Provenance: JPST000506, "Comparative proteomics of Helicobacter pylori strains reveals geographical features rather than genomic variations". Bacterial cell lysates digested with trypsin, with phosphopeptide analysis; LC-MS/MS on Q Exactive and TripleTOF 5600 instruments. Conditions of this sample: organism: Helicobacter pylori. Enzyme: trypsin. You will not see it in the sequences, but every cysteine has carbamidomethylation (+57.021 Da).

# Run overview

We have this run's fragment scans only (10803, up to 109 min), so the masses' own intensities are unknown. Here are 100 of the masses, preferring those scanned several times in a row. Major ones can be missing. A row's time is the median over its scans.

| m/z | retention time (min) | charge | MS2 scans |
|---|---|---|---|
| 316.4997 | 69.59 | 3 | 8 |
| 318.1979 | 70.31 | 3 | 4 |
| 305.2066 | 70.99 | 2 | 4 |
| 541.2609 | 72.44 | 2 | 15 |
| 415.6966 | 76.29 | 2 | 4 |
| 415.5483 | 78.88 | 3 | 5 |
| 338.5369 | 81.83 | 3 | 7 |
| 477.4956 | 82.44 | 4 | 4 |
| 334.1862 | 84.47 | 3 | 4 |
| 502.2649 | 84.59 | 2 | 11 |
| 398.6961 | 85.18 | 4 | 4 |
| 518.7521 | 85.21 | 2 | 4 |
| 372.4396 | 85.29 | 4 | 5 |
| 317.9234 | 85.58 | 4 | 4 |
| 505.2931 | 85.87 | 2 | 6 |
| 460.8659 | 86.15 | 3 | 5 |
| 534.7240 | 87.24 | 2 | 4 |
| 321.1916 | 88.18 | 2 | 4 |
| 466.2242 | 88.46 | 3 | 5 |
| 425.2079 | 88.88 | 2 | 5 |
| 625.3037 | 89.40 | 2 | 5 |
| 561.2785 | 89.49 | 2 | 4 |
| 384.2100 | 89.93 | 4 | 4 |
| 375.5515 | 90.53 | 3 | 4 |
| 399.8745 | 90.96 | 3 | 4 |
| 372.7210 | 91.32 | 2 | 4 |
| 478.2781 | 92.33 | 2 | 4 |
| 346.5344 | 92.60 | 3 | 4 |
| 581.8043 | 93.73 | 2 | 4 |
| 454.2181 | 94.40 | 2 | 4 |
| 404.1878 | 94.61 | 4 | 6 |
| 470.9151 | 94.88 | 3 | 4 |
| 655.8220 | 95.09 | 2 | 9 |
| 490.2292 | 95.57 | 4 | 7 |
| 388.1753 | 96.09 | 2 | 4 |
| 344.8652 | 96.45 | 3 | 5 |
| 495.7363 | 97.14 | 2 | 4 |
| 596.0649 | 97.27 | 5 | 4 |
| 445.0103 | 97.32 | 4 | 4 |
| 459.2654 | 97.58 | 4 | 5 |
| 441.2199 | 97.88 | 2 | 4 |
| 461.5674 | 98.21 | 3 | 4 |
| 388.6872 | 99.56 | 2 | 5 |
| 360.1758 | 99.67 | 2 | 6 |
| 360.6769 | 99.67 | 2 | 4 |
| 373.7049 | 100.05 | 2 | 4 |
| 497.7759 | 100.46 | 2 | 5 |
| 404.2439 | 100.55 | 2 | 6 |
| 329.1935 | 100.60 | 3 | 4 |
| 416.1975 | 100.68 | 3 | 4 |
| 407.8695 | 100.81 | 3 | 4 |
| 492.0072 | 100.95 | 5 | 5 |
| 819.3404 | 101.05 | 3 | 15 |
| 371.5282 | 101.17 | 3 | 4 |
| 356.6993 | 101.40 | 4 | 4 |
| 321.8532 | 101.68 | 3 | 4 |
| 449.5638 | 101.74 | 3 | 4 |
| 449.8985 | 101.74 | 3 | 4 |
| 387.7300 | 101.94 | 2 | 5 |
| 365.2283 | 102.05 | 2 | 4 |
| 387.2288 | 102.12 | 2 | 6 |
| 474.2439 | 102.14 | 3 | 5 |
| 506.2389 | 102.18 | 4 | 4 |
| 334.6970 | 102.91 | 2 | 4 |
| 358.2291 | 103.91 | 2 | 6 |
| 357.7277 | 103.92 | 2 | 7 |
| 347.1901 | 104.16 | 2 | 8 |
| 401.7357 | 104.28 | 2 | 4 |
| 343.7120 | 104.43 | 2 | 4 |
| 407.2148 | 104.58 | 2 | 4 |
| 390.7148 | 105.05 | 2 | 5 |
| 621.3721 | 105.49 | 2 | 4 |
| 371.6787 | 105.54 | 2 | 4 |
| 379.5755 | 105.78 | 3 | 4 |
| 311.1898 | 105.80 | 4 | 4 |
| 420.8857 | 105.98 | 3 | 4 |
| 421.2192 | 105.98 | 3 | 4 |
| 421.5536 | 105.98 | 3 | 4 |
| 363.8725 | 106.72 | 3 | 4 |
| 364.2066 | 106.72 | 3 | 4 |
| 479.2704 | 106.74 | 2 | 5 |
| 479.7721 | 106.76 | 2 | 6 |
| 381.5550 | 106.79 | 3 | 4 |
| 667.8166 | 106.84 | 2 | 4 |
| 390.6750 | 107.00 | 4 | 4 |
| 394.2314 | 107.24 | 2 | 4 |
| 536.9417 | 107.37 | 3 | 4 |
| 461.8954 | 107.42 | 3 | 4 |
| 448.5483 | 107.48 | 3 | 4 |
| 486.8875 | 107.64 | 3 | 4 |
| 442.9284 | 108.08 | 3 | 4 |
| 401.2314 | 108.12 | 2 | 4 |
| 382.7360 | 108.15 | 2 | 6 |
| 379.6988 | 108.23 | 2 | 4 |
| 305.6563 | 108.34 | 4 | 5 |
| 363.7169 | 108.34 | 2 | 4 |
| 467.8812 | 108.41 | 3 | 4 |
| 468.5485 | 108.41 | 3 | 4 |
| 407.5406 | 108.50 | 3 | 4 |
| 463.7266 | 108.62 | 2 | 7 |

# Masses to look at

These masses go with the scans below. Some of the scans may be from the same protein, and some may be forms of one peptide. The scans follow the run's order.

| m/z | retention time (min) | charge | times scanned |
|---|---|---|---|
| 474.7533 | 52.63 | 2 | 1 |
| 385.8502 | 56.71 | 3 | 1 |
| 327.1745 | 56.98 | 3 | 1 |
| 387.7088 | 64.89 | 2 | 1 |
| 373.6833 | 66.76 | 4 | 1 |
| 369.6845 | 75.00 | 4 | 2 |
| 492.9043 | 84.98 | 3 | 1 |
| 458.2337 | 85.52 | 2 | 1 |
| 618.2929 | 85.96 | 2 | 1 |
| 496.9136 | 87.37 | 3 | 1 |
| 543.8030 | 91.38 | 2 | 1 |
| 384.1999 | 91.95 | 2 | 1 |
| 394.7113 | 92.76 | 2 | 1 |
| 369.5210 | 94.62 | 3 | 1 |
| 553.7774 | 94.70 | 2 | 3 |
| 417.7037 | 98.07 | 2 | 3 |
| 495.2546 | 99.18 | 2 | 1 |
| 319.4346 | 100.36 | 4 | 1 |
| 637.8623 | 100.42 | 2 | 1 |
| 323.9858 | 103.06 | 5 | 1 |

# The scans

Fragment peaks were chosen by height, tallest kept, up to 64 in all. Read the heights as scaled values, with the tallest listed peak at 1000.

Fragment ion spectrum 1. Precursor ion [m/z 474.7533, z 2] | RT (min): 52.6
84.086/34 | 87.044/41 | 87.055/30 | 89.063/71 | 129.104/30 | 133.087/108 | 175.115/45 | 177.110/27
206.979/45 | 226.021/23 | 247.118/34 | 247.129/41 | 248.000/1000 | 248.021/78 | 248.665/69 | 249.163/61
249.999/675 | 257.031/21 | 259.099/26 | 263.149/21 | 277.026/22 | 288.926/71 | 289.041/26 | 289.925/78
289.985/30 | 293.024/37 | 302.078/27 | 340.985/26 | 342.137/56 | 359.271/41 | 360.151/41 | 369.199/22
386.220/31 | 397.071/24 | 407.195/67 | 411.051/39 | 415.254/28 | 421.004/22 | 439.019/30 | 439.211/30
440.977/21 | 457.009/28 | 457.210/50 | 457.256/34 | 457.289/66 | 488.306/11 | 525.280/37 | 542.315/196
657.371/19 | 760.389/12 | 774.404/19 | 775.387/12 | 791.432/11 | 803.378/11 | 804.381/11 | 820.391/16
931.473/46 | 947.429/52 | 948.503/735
Best candidate: KYDPNRR
Confidence: more likely than not
From: NADPH flavin oxidoreductase (frxA, V5SID4), if the peptide is right
What each peak is:
948.50  precursor
542.32  y4
407.20  b3
525.28  y4-NH3
87.06  Imm-N
263.15  y4-NH3^2
774.40  b6
820.39  y6
803.38  y6-NH3
804.38  y6-NH3 iso1

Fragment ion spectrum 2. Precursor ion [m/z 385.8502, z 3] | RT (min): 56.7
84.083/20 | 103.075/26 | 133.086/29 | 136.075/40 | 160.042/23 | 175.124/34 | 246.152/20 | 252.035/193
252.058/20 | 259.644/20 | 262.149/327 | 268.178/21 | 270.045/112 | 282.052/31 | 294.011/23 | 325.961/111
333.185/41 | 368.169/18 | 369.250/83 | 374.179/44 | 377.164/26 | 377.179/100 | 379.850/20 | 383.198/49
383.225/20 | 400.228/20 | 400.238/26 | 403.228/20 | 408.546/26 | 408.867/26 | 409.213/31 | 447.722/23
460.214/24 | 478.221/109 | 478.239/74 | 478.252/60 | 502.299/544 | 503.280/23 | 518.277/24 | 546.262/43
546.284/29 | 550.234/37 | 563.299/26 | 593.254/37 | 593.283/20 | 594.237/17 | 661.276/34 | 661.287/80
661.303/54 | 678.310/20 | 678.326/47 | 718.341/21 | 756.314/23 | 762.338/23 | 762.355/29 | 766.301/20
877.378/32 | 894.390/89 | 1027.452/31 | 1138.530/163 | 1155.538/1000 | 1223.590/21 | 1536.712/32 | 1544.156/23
Best candidate: KRDYDTDSR
Confidence: almost certain
From: NADPH flavin oxidoreductase (frxA, V5SID4)
What each peak is:
1155.54  precursor
262.15  y2
478.22  y4
377.18  y3
894.39  b7
661.29  b5-NH3
383.20  b3-NH3
678.33  b5
546.26  b4-NH3
136.08  Imm-Y
593.25  y5
877.38  b7-NH3
1027.45  y8
563.30  b4
460.21  y4-H2O
762.34  b6-NH3
756.31  y6
268.18  b2-NH3
379.85  precursor-H2O^3
400.23  b3

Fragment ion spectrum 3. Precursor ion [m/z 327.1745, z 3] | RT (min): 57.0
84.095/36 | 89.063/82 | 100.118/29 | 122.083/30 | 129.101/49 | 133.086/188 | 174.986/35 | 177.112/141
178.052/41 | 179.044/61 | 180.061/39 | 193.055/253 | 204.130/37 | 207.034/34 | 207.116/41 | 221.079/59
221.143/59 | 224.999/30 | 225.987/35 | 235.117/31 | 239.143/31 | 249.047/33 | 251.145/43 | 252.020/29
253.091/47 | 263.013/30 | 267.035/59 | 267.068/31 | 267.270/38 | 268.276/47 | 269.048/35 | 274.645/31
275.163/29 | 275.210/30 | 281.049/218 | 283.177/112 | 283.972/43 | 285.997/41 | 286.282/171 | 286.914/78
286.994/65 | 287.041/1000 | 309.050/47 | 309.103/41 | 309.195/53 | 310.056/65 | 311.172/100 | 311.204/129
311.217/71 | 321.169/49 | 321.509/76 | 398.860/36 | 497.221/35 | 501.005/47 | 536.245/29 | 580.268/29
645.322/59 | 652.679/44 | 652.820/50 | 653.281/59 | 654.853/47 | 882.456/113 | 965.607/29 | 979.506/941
Best candidate: unassigned

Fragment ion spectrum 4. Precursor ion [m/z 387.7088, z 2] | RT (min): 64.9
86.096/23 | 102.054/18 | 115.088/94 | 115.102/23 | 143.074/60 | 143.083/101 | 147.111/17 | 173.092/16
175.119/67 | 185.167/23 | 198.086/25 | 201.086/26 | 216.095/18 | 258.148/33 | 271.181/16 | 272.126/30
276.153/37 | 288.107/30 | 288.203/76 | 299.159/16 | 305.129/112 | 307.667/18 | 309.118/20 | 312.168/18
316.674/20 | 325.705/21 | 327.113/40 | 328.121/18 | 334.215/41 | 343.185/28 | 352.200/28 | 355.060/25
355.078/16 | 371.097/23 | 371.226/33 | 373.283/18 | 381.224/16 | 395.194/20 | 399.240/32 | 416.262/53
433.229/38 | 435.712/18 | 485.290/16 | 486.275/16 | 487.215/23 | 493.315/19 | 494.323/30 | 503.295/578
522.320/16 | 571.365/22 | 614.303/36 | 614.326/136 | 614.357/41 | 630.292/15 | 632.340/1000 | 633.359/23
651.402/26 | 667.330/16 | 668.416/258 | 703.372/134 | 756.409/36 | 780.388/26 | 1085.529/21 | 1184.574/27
Best candidate: AAESQIR
Confidence: almost certain
From: Flagellin B (flaB, Q07911) (or a close relative)
What each peak is:
632.34  y5
503.30  y4
614.33  y5-H2O
703.37  y6
143.08  b2
115.09  a2
288.20  y2
175.12  y1
416.26  y3
399.24  y3-NH3
272.13  b3
343.19  y6-H2O^2
201.09  int(AE)
487.22  b5
86.10  Imm-L/I
316.67  y5^2
102.05  Imm-E
307.67  y5-H2O^2
173.09  int(AE-CO)
271.18  y2-NH3
485.29  y4-H2O
486.28  y4-NH3

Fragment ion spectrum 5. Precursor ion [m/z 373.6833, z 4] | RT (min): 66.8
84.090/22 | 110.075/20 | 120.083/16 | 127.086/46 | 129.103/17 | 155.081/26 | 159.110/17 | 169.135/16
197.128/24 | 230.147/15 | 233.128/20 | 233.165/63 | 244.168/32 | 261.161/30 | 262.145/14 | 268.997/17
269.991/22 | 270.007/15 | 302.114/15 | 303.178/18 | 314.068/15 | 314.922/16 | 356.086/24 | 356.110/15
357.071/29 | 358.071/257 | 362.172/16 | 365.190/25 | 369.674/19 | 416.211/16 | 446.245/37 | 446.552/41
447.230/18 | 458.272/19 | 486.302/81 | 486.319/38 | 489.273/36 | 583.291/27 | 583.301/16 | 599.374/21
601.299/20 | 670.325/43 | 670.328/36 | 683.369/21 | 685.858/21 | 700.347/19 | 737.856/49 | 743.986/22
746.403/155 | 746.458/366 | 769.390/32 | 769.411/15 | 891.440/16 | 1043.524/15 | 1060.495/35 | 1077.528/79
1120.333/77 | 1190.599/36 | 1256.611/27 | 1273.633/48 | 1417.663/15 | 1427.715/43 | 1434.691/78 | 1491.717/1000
Best candidate: GPM[Oxidation]IGNHVSHANNK
Confidence: highly likely
From: Large ribosomal subunit protein bL28 (rpmB, P66142)
What each peak is:
1491.72  precursor
1077.53  y10
1434.69  y13
1273.63  y12-CH4SO
127.09  a2
446.55  y12^3
446.25  y4
1190.60  y11
670.33  y6
1060.50  y10-NH3
769.39  y7
583.29  y5
155.08  b2
129.10  y1-H2O
362.17  b7^2
1417.66  y13-NH3
302.11  b3

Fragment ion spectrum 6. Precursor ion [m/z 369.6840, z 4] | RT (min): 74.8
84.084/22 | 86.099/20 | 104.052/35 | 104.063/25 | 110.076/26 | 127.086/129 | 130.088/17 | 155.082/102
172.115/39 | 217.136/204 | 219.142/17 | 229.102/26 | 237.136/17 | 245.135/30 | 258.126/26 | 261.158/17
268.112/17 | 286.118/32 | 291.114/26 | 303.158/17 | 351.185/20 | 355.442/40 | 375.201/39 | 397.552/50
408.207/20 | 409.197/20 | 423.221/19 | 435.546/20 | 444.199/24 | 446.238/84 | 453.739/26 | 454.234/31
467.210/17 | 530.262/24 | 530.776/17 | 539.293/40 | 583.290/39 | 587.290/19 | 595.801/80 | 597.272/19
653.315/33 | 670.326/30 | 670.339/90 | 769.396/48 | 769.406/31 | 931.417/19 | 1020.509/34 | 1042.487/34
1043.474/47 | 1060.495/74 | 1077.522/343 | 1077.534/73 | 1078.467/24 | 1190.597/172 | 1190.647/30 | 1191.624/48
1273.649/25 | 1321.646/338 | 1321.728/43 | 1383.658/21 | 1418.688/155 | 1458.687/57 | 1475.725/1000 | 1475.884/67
Compared with scan 5, this peptide measures about 16.00 Da lighter. The peaks in common include scan 5's b2, y4, y5, y6, y7, y10 and y11. Shifted by that mass: scan 5's b3 to 286.12, y13 to 1418.69.
Best candidate: GPMIGNHVSHANNK
Confidence: almost certain
From: Large ribosomal subunit protein bL28 (rpmB, P66142)
What each peak is:
1475.73  precursor
1077.52  y10
1321.65  y12
1190.60  y11
1418.69  y13
127.09  a2
155.08  b2
446.24  y4
595.80  y11^2
1060.50  y10-NH3
769.40  y7
375.20  y3
583.29  y5
104.05  Imm-M
1020.51  y9
286.12  b3
670.33  y6
229.10  int(PM)
258.13  a3
453.74  y8^2
530.26  y10-H2O^2
587.29  y11-NH3^2
268.11  b3-H2O
237.14  int(HV)
130.09  y1-NH3
261.16  y2

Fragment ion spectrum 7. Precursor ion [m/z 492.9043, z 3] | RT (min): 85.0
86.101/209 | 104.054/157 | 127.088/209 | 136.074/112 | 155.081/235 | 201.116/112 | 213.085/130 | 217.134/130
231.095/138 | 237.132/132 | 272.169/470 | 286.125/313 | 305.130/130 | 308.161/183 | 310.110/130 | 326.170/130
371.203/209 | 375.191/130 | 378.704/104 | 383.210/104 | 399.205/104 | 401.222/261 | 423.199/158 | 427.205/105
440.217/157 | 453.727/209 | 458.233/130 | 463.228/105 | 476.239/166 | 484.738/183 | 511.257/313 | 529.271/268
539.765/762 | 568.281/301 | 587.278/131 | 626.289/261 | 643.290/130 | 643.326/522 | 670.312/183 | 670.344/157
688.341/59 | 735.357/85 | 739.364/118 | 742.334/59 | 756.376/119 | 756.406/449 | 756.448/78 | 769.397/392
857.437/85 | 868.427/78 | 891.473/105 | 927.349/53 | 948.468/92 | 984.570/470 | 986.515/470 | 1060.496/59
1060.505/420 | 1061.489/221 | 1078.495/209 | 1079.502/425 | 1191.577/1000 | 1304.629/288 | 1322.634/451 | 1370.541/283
Best candidate: unidentified

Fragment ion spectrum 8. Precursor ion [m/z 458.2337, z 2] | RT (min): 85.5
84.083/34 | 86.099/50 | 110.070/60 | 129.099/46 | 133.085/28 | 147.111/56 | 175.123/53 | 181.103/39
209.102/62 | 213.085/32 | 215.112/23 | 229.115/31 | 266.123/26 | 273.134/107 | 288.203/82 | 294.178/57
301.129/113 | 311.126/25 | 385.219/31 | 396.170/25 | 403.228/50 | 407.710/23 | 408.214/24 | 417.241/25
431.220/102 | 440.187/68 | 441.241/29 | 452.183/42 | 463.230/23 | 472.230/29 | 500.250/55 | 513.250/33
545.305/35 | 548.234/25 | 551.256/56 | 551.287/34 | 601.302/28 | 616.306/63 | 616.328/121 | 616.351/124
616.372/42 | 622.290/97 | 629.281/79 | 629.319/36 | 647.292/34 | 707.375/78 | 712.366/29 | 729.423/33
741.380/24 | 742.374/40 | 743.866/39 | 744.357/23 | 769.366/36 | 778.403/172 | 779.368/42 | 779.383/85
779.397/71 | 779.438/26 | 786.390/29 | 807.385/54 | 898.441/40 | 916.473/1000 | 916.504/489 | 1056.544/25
Best candidate: HAENVAFK
Confidence: highly likely
From: HugZ family heme oxygenase (HG562_01845, A0AAE7TS34)
What each peak is:
778.40  y7
622.29  b6
707.38  y6
209.10  b2
110.07  Imm-H
294.18  y2
147.11  y1
551.26  b5
452.18  b4
769.37  b7

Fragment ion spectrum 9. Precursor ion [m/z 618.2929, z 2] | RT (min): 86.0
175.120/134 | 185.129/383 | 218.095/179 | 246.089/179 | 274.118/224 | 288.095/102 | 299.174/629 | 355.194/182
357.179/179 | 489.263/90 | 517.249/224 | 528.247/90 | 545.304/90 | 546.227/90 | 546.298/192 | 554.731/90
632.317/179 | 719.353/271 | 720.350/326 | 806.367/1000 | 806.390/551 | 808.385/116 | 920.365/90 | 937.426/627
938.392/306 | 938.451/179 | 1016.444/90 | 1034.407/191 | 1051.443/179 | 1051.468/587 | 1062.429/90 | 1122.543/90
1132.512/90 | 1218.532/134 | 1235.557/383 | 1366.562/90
Best candidate: LANMSSSNNAAR
Confidence: almost certain
From: Cag pathogenicity island protein virB11 (virB11, A0A2Z5W9D4)
What each peak is:
299.17  b3
937.43  y9
1051.47  y10
806.39  y8
185.13  b2
719.35  y7
517.25  b5
632.32  y6
175.12  y1

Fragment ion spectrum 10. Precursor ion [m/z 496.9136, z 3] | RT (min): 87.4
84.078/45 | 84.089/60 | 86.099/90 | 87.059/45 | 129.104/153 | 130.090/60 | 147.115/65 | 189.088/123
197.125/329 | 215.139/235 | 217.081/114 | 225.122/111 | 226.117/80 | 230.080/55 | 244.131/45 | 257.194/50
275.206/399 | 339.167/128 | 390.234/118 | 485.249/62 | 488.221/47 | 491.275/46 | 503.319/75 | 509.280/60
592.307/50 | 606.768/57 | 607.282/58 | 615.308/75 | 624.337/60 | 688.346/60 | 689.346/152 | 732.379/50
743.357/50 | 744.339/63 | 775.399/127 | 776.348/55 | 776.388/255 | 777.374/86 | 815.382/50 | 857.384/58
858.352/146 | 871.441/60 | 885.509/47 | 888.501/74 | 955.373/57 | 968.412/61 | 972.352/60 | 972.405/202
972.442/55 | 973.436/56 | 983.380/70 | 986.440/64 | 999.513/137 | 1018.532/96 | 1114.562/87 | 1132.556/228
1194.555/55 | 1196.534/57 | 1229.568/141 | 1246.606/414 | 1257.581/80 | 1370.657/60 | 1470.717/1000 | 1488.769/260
Best candidate: ELNDERDNIDKK
Confidence: almost certain
From: Thioredoxin fold domain-containing protein (HGK51_05095, A0ABD7CDU5)
What each peak is:
1246.61  y10
275.21  y2
215.14  a2
1132.56  y9
129.10  y1-H2O
1229.57  y10-NH3
999.51  y8-H2O
339.17  b3-H2O
390.23  y3
225.12  b2-H2O
86.10  Imm-L/I
1114.56  y9-H2O
503.32  y4
888.50  y7
147.12  y1
968.41  b8-H2O
509.28  y8^2
1196.53  b10-H2O
732.38  y6

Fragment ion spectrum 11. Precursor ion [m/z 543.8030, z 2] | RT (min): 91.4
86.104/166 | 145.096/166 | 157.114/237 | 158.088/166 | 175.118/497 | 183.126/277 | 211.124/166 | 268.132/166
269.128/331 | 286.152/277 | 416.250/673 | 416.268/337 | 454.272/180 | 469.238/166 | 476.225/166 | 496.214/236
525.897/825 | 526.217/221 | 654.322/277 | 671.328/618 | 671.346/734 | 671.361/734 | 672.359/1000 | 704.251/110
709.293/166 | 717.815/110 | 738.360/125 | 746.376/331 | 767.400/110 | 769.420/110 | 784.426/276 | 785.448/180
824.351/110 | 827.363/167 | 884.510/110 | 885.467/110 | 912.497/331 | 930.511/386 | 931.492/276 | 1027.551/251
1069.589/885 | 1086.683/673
Best candidate: RALQSDIQR
Confidence: almost certain
From: Flagellin B (flaB, Q07911)
What each peak is:
671.35  b6
175.12  y1
930.51  y8
416.27  y3
746.38  y6
912.50  b8
286.15  y2-NH3
654.32  b6-NH3
784.43  b7
767.40  b7-NH3

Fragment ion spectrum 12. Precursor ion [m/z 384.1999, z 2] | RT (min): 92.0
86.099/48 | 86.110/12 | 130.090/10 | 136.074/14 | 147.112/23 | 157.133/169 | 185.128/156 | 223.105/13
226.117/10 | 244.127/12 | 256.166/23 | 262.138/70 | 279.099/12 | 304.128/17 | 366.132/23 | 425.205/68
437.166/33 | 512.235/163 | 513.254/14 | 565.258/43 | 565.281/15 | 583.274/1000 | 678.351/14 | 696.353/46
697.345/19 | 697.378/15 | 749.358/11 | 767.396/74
Best candidate: ALASYDK
Confidence: almost certain
From: Putative beta-lactamase HcpC (hcpC, O25728)
What each peak is:
583.27  y5
157.13  a2
512.24  y4
185.13  b2
767.40  precursor
262.14  y2
425.21  y3
86.10  Imm-L/I
696.35  y6
565.26  y5-H2O
437.17  int(ASYD)
256.17  b3
147.11  y1
366.13  int(SYD)
136.07  Imm-Y
678.35  y6-H2O
244.13  y2-H2O
279.10  int(YD)

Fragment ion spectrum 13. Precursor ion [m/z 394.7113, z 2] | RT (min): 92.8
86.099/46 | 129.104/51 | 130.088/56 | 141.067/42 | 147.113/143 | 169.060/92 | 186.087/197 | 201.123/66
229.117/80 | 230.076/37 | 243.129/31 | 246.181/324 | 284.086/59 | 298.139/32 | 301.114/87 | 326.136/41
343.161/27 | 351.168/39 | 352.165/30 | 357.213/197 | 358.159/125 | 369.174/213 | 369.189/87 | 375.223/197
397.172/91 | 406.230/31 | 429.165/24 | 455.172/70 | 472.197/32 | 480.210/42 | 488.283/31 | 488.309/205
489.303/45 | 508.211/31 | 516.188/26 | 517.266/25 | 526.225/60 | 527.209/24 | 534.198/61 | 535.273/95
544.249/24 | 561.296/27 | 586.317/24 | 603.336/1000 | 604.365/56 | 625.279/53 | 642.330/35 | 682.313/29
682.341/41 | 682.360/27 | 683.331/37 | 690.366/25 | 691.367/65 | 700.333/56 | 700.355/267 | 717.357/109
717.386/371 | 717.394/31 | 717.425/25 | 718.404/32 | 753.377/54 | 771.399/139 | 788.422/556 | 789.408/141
Best candidate: ANDLEVK
Confidence: almost certain
From: Copper resistance determinant CrdA (crdA, A0ABD7CEE9)
What each peak is:
603.34  y5
717.39  y6
246.18  y2
700.36  y6-NH3
488.31  y4
186.09  b2
357.21  y3-H2O
375.22  y3
147.11  y1
358.16  int(DLE)
169.06  b2-NH3
397.17  b4-NH3
301.11  b3
229.12  int(DL)
201.12  int(DL-CO)
284.09  b3-NH3
130.09  y1-NH3
625.28  b6-NH3
129.10  y1-H2O
230.08  int(ND)
343.16  int(NDL)
586.32  y5-NH3

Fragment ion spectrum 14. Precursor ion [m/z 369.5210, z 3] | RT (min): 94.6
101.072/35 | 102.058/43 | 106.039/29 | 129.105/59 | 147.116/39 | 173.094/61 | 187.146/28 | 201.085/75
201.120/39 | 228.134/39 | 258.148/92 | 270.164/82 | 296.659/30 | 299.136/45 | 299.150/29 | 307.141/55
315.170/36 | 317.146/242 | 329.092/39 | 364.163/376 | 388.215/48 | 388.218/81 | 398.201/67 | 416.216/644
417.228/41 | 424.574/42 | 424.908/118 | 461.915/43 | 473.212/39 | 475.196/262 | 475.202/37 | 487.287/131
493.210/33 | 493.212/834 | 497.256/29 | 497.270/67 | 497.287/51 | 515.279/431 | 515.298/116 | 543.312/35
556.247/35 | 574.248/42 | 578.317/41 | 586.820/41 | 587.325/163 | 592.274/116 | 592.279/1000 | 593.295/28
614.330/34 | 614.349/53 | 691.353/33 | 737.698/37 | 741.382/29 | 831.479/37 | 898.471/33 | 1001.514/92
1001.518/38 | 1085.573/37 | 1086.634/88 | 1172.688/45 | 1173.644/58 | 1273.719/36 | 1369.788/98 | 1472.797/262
Best candidate: TSQVVVEGCK
Confidence: almost certain
From: Large ribosomal subunit protein uL24 (rplX, P56049)
What each peak is:
416.22  b4
515.28  b5
364.16  y3
475.20  y4-H2O
317.15  b3
487.29  a5
592.27  y5
388.22  a4
398.20  b4-H2O
497.27  b5-H2O
307.14  y2
614.35  b6
299.14  b3-H2O
101.07  Imm-Q
493.21  y4
691.35  y6

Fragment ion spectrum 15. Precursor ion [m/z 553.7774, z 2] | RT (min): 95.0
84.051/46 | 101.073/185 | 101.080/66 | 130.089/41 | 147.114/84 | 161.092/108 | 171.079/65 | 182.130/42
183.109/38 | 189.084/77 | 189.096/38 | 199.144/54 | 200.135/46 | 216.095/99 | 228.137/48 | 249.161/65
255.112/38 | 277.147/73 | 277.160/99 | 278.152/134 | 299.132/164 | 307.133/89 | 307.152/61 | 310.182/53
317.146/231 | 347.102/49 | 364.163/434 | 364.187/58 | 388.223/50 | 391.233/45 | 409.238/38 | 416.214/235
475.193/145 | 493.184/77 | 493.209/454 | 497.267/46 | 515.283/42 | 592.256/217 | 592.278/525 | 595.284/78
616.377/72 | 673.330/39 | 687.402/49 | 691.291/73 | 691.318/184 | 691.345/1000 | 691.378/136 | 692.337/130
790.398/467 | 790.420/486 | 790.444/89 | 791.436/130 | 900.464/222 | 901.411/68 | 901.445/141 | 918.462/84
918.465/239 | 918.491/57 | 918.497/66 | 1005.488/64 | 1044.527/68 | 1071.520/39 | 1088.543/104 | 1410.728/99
Same neutral mass as scan 14, at another charge and at about the same time. The peaks in common include that scan's b3, b4, b5, y3, y4, y5 and y6.
Best candidate: TSQVVVEGCK
Confidence: almost certain
From: Large ribosomal subunit protein uL24 (rplX, P56049)
What each peak is:
691.35  y6
592.28  y5
790.42  y7
493.21  y4
364.16  y3
918.47  y8
416.21  b4
317.15  b3
900.46  y8-H2O
299.13  b3-H2O
475.19  y4-H2O
901.45  y8-NH3
161.09  a2
147.11  y1
189.08  b2
171.08  b2-H2O
1005.49  y9
199.14  int(VV)
388.22  a4
347.10  int(EGC)
228.14  int(QV)
497.27  b5-H2O
515.28  b5
673.33  y6-H2O

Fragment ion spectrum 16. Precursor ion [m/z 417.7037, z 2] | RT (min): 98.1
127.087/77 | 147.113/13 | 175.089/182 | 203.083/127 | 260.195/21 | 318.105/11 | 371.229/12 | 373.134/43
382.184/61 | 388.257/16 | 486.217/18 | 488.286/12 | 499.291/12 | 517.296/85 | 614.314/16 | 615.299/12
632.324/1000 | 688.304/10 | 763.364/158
Best candidate: AMDEQIK
Confidence: about even
Not ruled out: AMDEQLK [about even]
The sequence fits with Ile and with Leu.
From: Flagellin B (flaB, Q07911) (or a close relative)
What each peak is, assuming the first:
632.32  y5
175.09  a2
763.36  y6
203.08  b2
517.30  y4
382.18  y6^2
373.13  int(DEQ)
260.20  y2
486.22  int(DEQI)
614.31  y5-H2O
388.26  y3
147.11  y1
615.30  y5-NH3
371.23  y3-NH3
499.29  y4-H2O
318.11  b3
688.30  b6

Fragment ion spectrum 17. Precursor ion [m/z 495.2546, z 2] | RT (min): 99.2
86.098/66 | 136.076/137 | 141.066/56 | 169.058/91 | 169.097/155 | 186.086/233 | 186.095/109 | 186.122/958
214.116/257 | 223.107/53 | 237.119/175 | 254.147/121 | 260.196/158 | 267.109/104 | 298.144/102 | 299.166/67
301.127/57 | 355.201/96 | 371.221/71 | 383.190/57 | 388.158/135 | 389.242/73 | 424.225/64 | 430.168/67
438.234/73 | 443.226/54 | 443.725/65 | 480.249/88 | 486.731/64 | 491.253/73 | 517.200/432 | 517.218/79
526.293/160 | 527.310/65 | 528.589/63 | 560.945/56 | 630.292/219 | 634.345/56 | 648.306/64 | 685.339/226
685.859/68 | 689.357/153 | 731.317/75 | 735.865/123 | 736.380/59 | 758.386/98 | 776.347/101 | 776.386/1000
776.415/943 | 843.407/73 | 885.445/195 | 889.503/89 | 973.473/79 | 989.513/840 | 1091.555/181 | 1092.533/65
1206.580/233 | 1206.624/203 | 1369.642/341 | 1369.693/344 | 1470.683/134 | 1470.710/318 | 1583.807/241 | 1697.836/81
Best candidate: NVSYHEIK
Confidence: almost certain
From: ATP-dependent zinc metalloprotease FtsH (ftsH, P71408)
What each peak is:
776.39  y6
186.12  a2
517.20  int(SYHE)
214.12  b2
526.29  y4
260.20  y2
689.36  y5
136.08  Imm-Y
388.16  int(SYH)
758.39  y6-H2O
438.23  y7^2
843.41  b7
389.24  y3
371.22  y3-H2O
430.17  int(YHE)
86.10  Imm-L/I
486.73  precursor-NH3^2

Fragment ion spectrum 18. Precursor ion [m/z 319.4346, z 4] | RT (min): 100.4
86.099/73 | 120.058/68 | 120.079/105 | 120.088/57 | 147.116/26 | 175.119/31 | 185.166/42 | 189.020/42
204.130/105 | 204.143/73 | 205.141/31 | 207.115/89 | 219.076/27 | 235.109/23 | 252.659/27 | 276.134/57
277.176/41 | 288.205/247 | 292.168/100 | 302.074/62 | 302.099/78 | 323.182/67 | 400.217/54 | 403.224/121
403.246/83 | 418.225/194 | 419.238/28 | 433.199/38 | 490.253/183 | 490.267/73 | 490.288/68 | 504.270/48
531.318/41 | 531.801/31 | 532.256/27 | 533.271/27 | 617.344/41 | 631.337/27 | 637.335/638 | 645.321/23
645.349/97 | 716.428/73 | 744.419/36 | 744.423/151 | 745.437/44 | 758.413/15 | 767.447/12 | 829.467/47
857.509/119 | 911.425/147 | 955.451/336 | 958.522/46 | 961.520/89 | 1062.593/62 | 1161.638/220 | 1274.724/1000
Best candidate: LVTHGHVLVDGK
Confidence: almost certain
From: Small ribosomal subunit protein uS4 (rpsD, Q9ZJT4)
What each peak is:
1274.72  precursor
1161.64  y11
418.23  y4
857.51  b8
645.35  b6
961.52  y9
716.43  a7
86.10  Imm-L/I
323.18  b6^2
400.22  y4-H2O
185.17  a2
531.32  y5
744.42  b7
767.45  y7

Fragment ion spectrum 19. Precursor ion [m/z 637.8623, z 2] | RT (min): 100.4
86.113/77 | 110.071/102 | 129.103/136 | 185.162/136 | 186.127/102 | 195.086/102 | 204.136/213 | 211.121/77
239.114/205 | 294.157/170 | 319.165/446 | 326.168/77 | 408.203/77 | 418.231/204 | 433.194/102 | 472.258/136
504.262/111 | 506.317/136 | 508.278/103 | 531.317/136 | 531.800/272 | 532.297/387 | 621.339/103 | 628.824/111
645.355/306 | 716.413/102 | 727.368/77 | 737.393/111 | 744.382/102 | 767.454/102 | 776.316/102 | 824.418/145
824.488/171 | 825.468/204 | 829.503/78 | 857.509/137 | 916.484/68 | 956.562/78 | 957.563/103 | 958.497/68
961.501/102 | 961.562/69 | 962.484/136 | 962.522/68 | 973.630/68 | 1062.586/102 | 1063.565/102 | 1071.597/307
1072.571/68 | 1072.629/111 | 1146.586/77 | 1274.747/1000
The same neutral mass as scan 18, at another charge and at about the same time. Recurring here: scan 18's b6, b8, y4, y5 and y7.
Best candidate: LVTHGHVLVDGK
Confidence: almost certain
From: Small ribosomal subunit protein uS4 (rpsD, Q9ZJT4)
What each peak is:
319.17  y3
1071.60  b10
645.36  b6
531.80  y10^2
204.14  y2
418.23  y4
294.16  int(GHV)
857.51  b8
129.10  y1-H2O
185.16  a2
472.26  y9-H2O^2
531.32  y5
508.28  b5
110.07  Imm-H
186.13  y2-H2O
433.19  int(THGH)
767.45  y7
1062.59  y10
956.56  b9

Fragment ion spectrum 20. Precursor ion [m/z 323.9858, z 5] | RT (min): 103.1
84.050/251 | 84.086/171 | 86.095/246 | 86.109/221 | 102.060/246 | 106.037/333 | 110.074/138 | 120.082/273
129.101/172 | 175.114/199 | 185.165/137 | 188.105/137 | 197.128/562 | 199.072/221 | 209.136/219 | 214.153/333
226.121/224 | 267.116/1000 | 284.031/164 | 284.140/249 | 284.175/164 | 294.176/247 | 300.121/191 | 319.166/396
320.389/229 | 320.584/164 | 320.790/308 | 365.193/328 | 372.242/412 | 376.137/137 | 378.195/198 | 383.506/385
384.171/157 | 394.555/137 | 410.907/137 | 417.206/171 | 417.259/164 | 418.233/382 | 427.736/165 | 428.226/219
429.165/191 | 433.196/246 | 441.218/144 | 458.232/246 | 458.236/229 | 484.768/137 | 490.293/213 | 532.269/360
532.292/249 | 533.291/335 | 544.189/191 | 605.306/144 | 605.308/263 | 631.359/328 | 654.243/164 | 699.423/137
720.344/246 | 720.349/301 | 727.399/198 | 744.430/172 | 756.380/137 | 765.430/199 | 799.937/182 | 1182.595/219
Best candidate: no peptide assigned

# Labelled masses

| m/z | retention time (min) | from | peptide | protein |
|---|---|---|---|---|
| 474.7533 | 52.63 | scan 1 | KYDPNRR (uncertain) | frxA, if the peptide is right |
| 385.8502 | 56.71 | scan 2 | KRDYDTDSR | frxA |
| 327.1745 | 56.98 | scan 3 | no label | - |
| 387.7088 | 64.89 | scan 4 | AAESQIR | flaB (or a close relative) |
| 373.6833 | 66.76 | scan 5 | GPM[Oxidation]IGNHVSHANNK | rpmB |
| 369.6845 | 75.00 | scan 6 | GPMIGNHVSHANNK | rpmB |
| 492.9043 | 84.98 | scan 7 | no label | - |
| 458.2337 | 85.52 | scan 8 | HAENVAFK | HugZ family heme oxygenase (A0AAE7TS34) |
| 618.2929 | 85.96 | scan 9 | LANMSSSNNAAR | virB11 |
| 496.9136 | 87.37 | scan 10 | ELNDERDNIDKK | Thioredoxin fold domain-containing protein (A0ABD7CDU5) |
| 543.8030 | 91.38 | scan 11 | RALQSDIQR | flaB |
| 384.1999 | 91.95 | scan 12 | ALASYDK | hcpC |
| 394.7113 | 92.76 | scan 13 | ANDLEVK | crdA |
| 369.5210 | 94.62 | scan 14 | TSQVVVEGCK | rplX |
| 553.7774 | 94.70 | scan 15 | TSQVVVEGCK | rplX |
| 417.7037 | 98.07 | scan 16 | AMDEQIK (I or L uncertain) | flaB (or a close relative) |
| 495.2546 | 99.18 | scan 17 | NVSYHEIK | ftsH |
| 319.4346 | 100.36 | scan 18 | LVTHGHVLVDGK | rpsD |
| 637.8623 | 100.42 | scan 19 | LVTHGHVLVDGK | rpsD |
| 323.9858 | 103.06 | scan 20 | no label | - |

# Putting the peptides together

- Scans 4, 11 and 16: 3 peptides of Flagellin B (flaB, Q07911). These scans cover residues 81-87, 110-118 and 468-474 of its 514 residues. 2 of the peptides could also come from a close relative.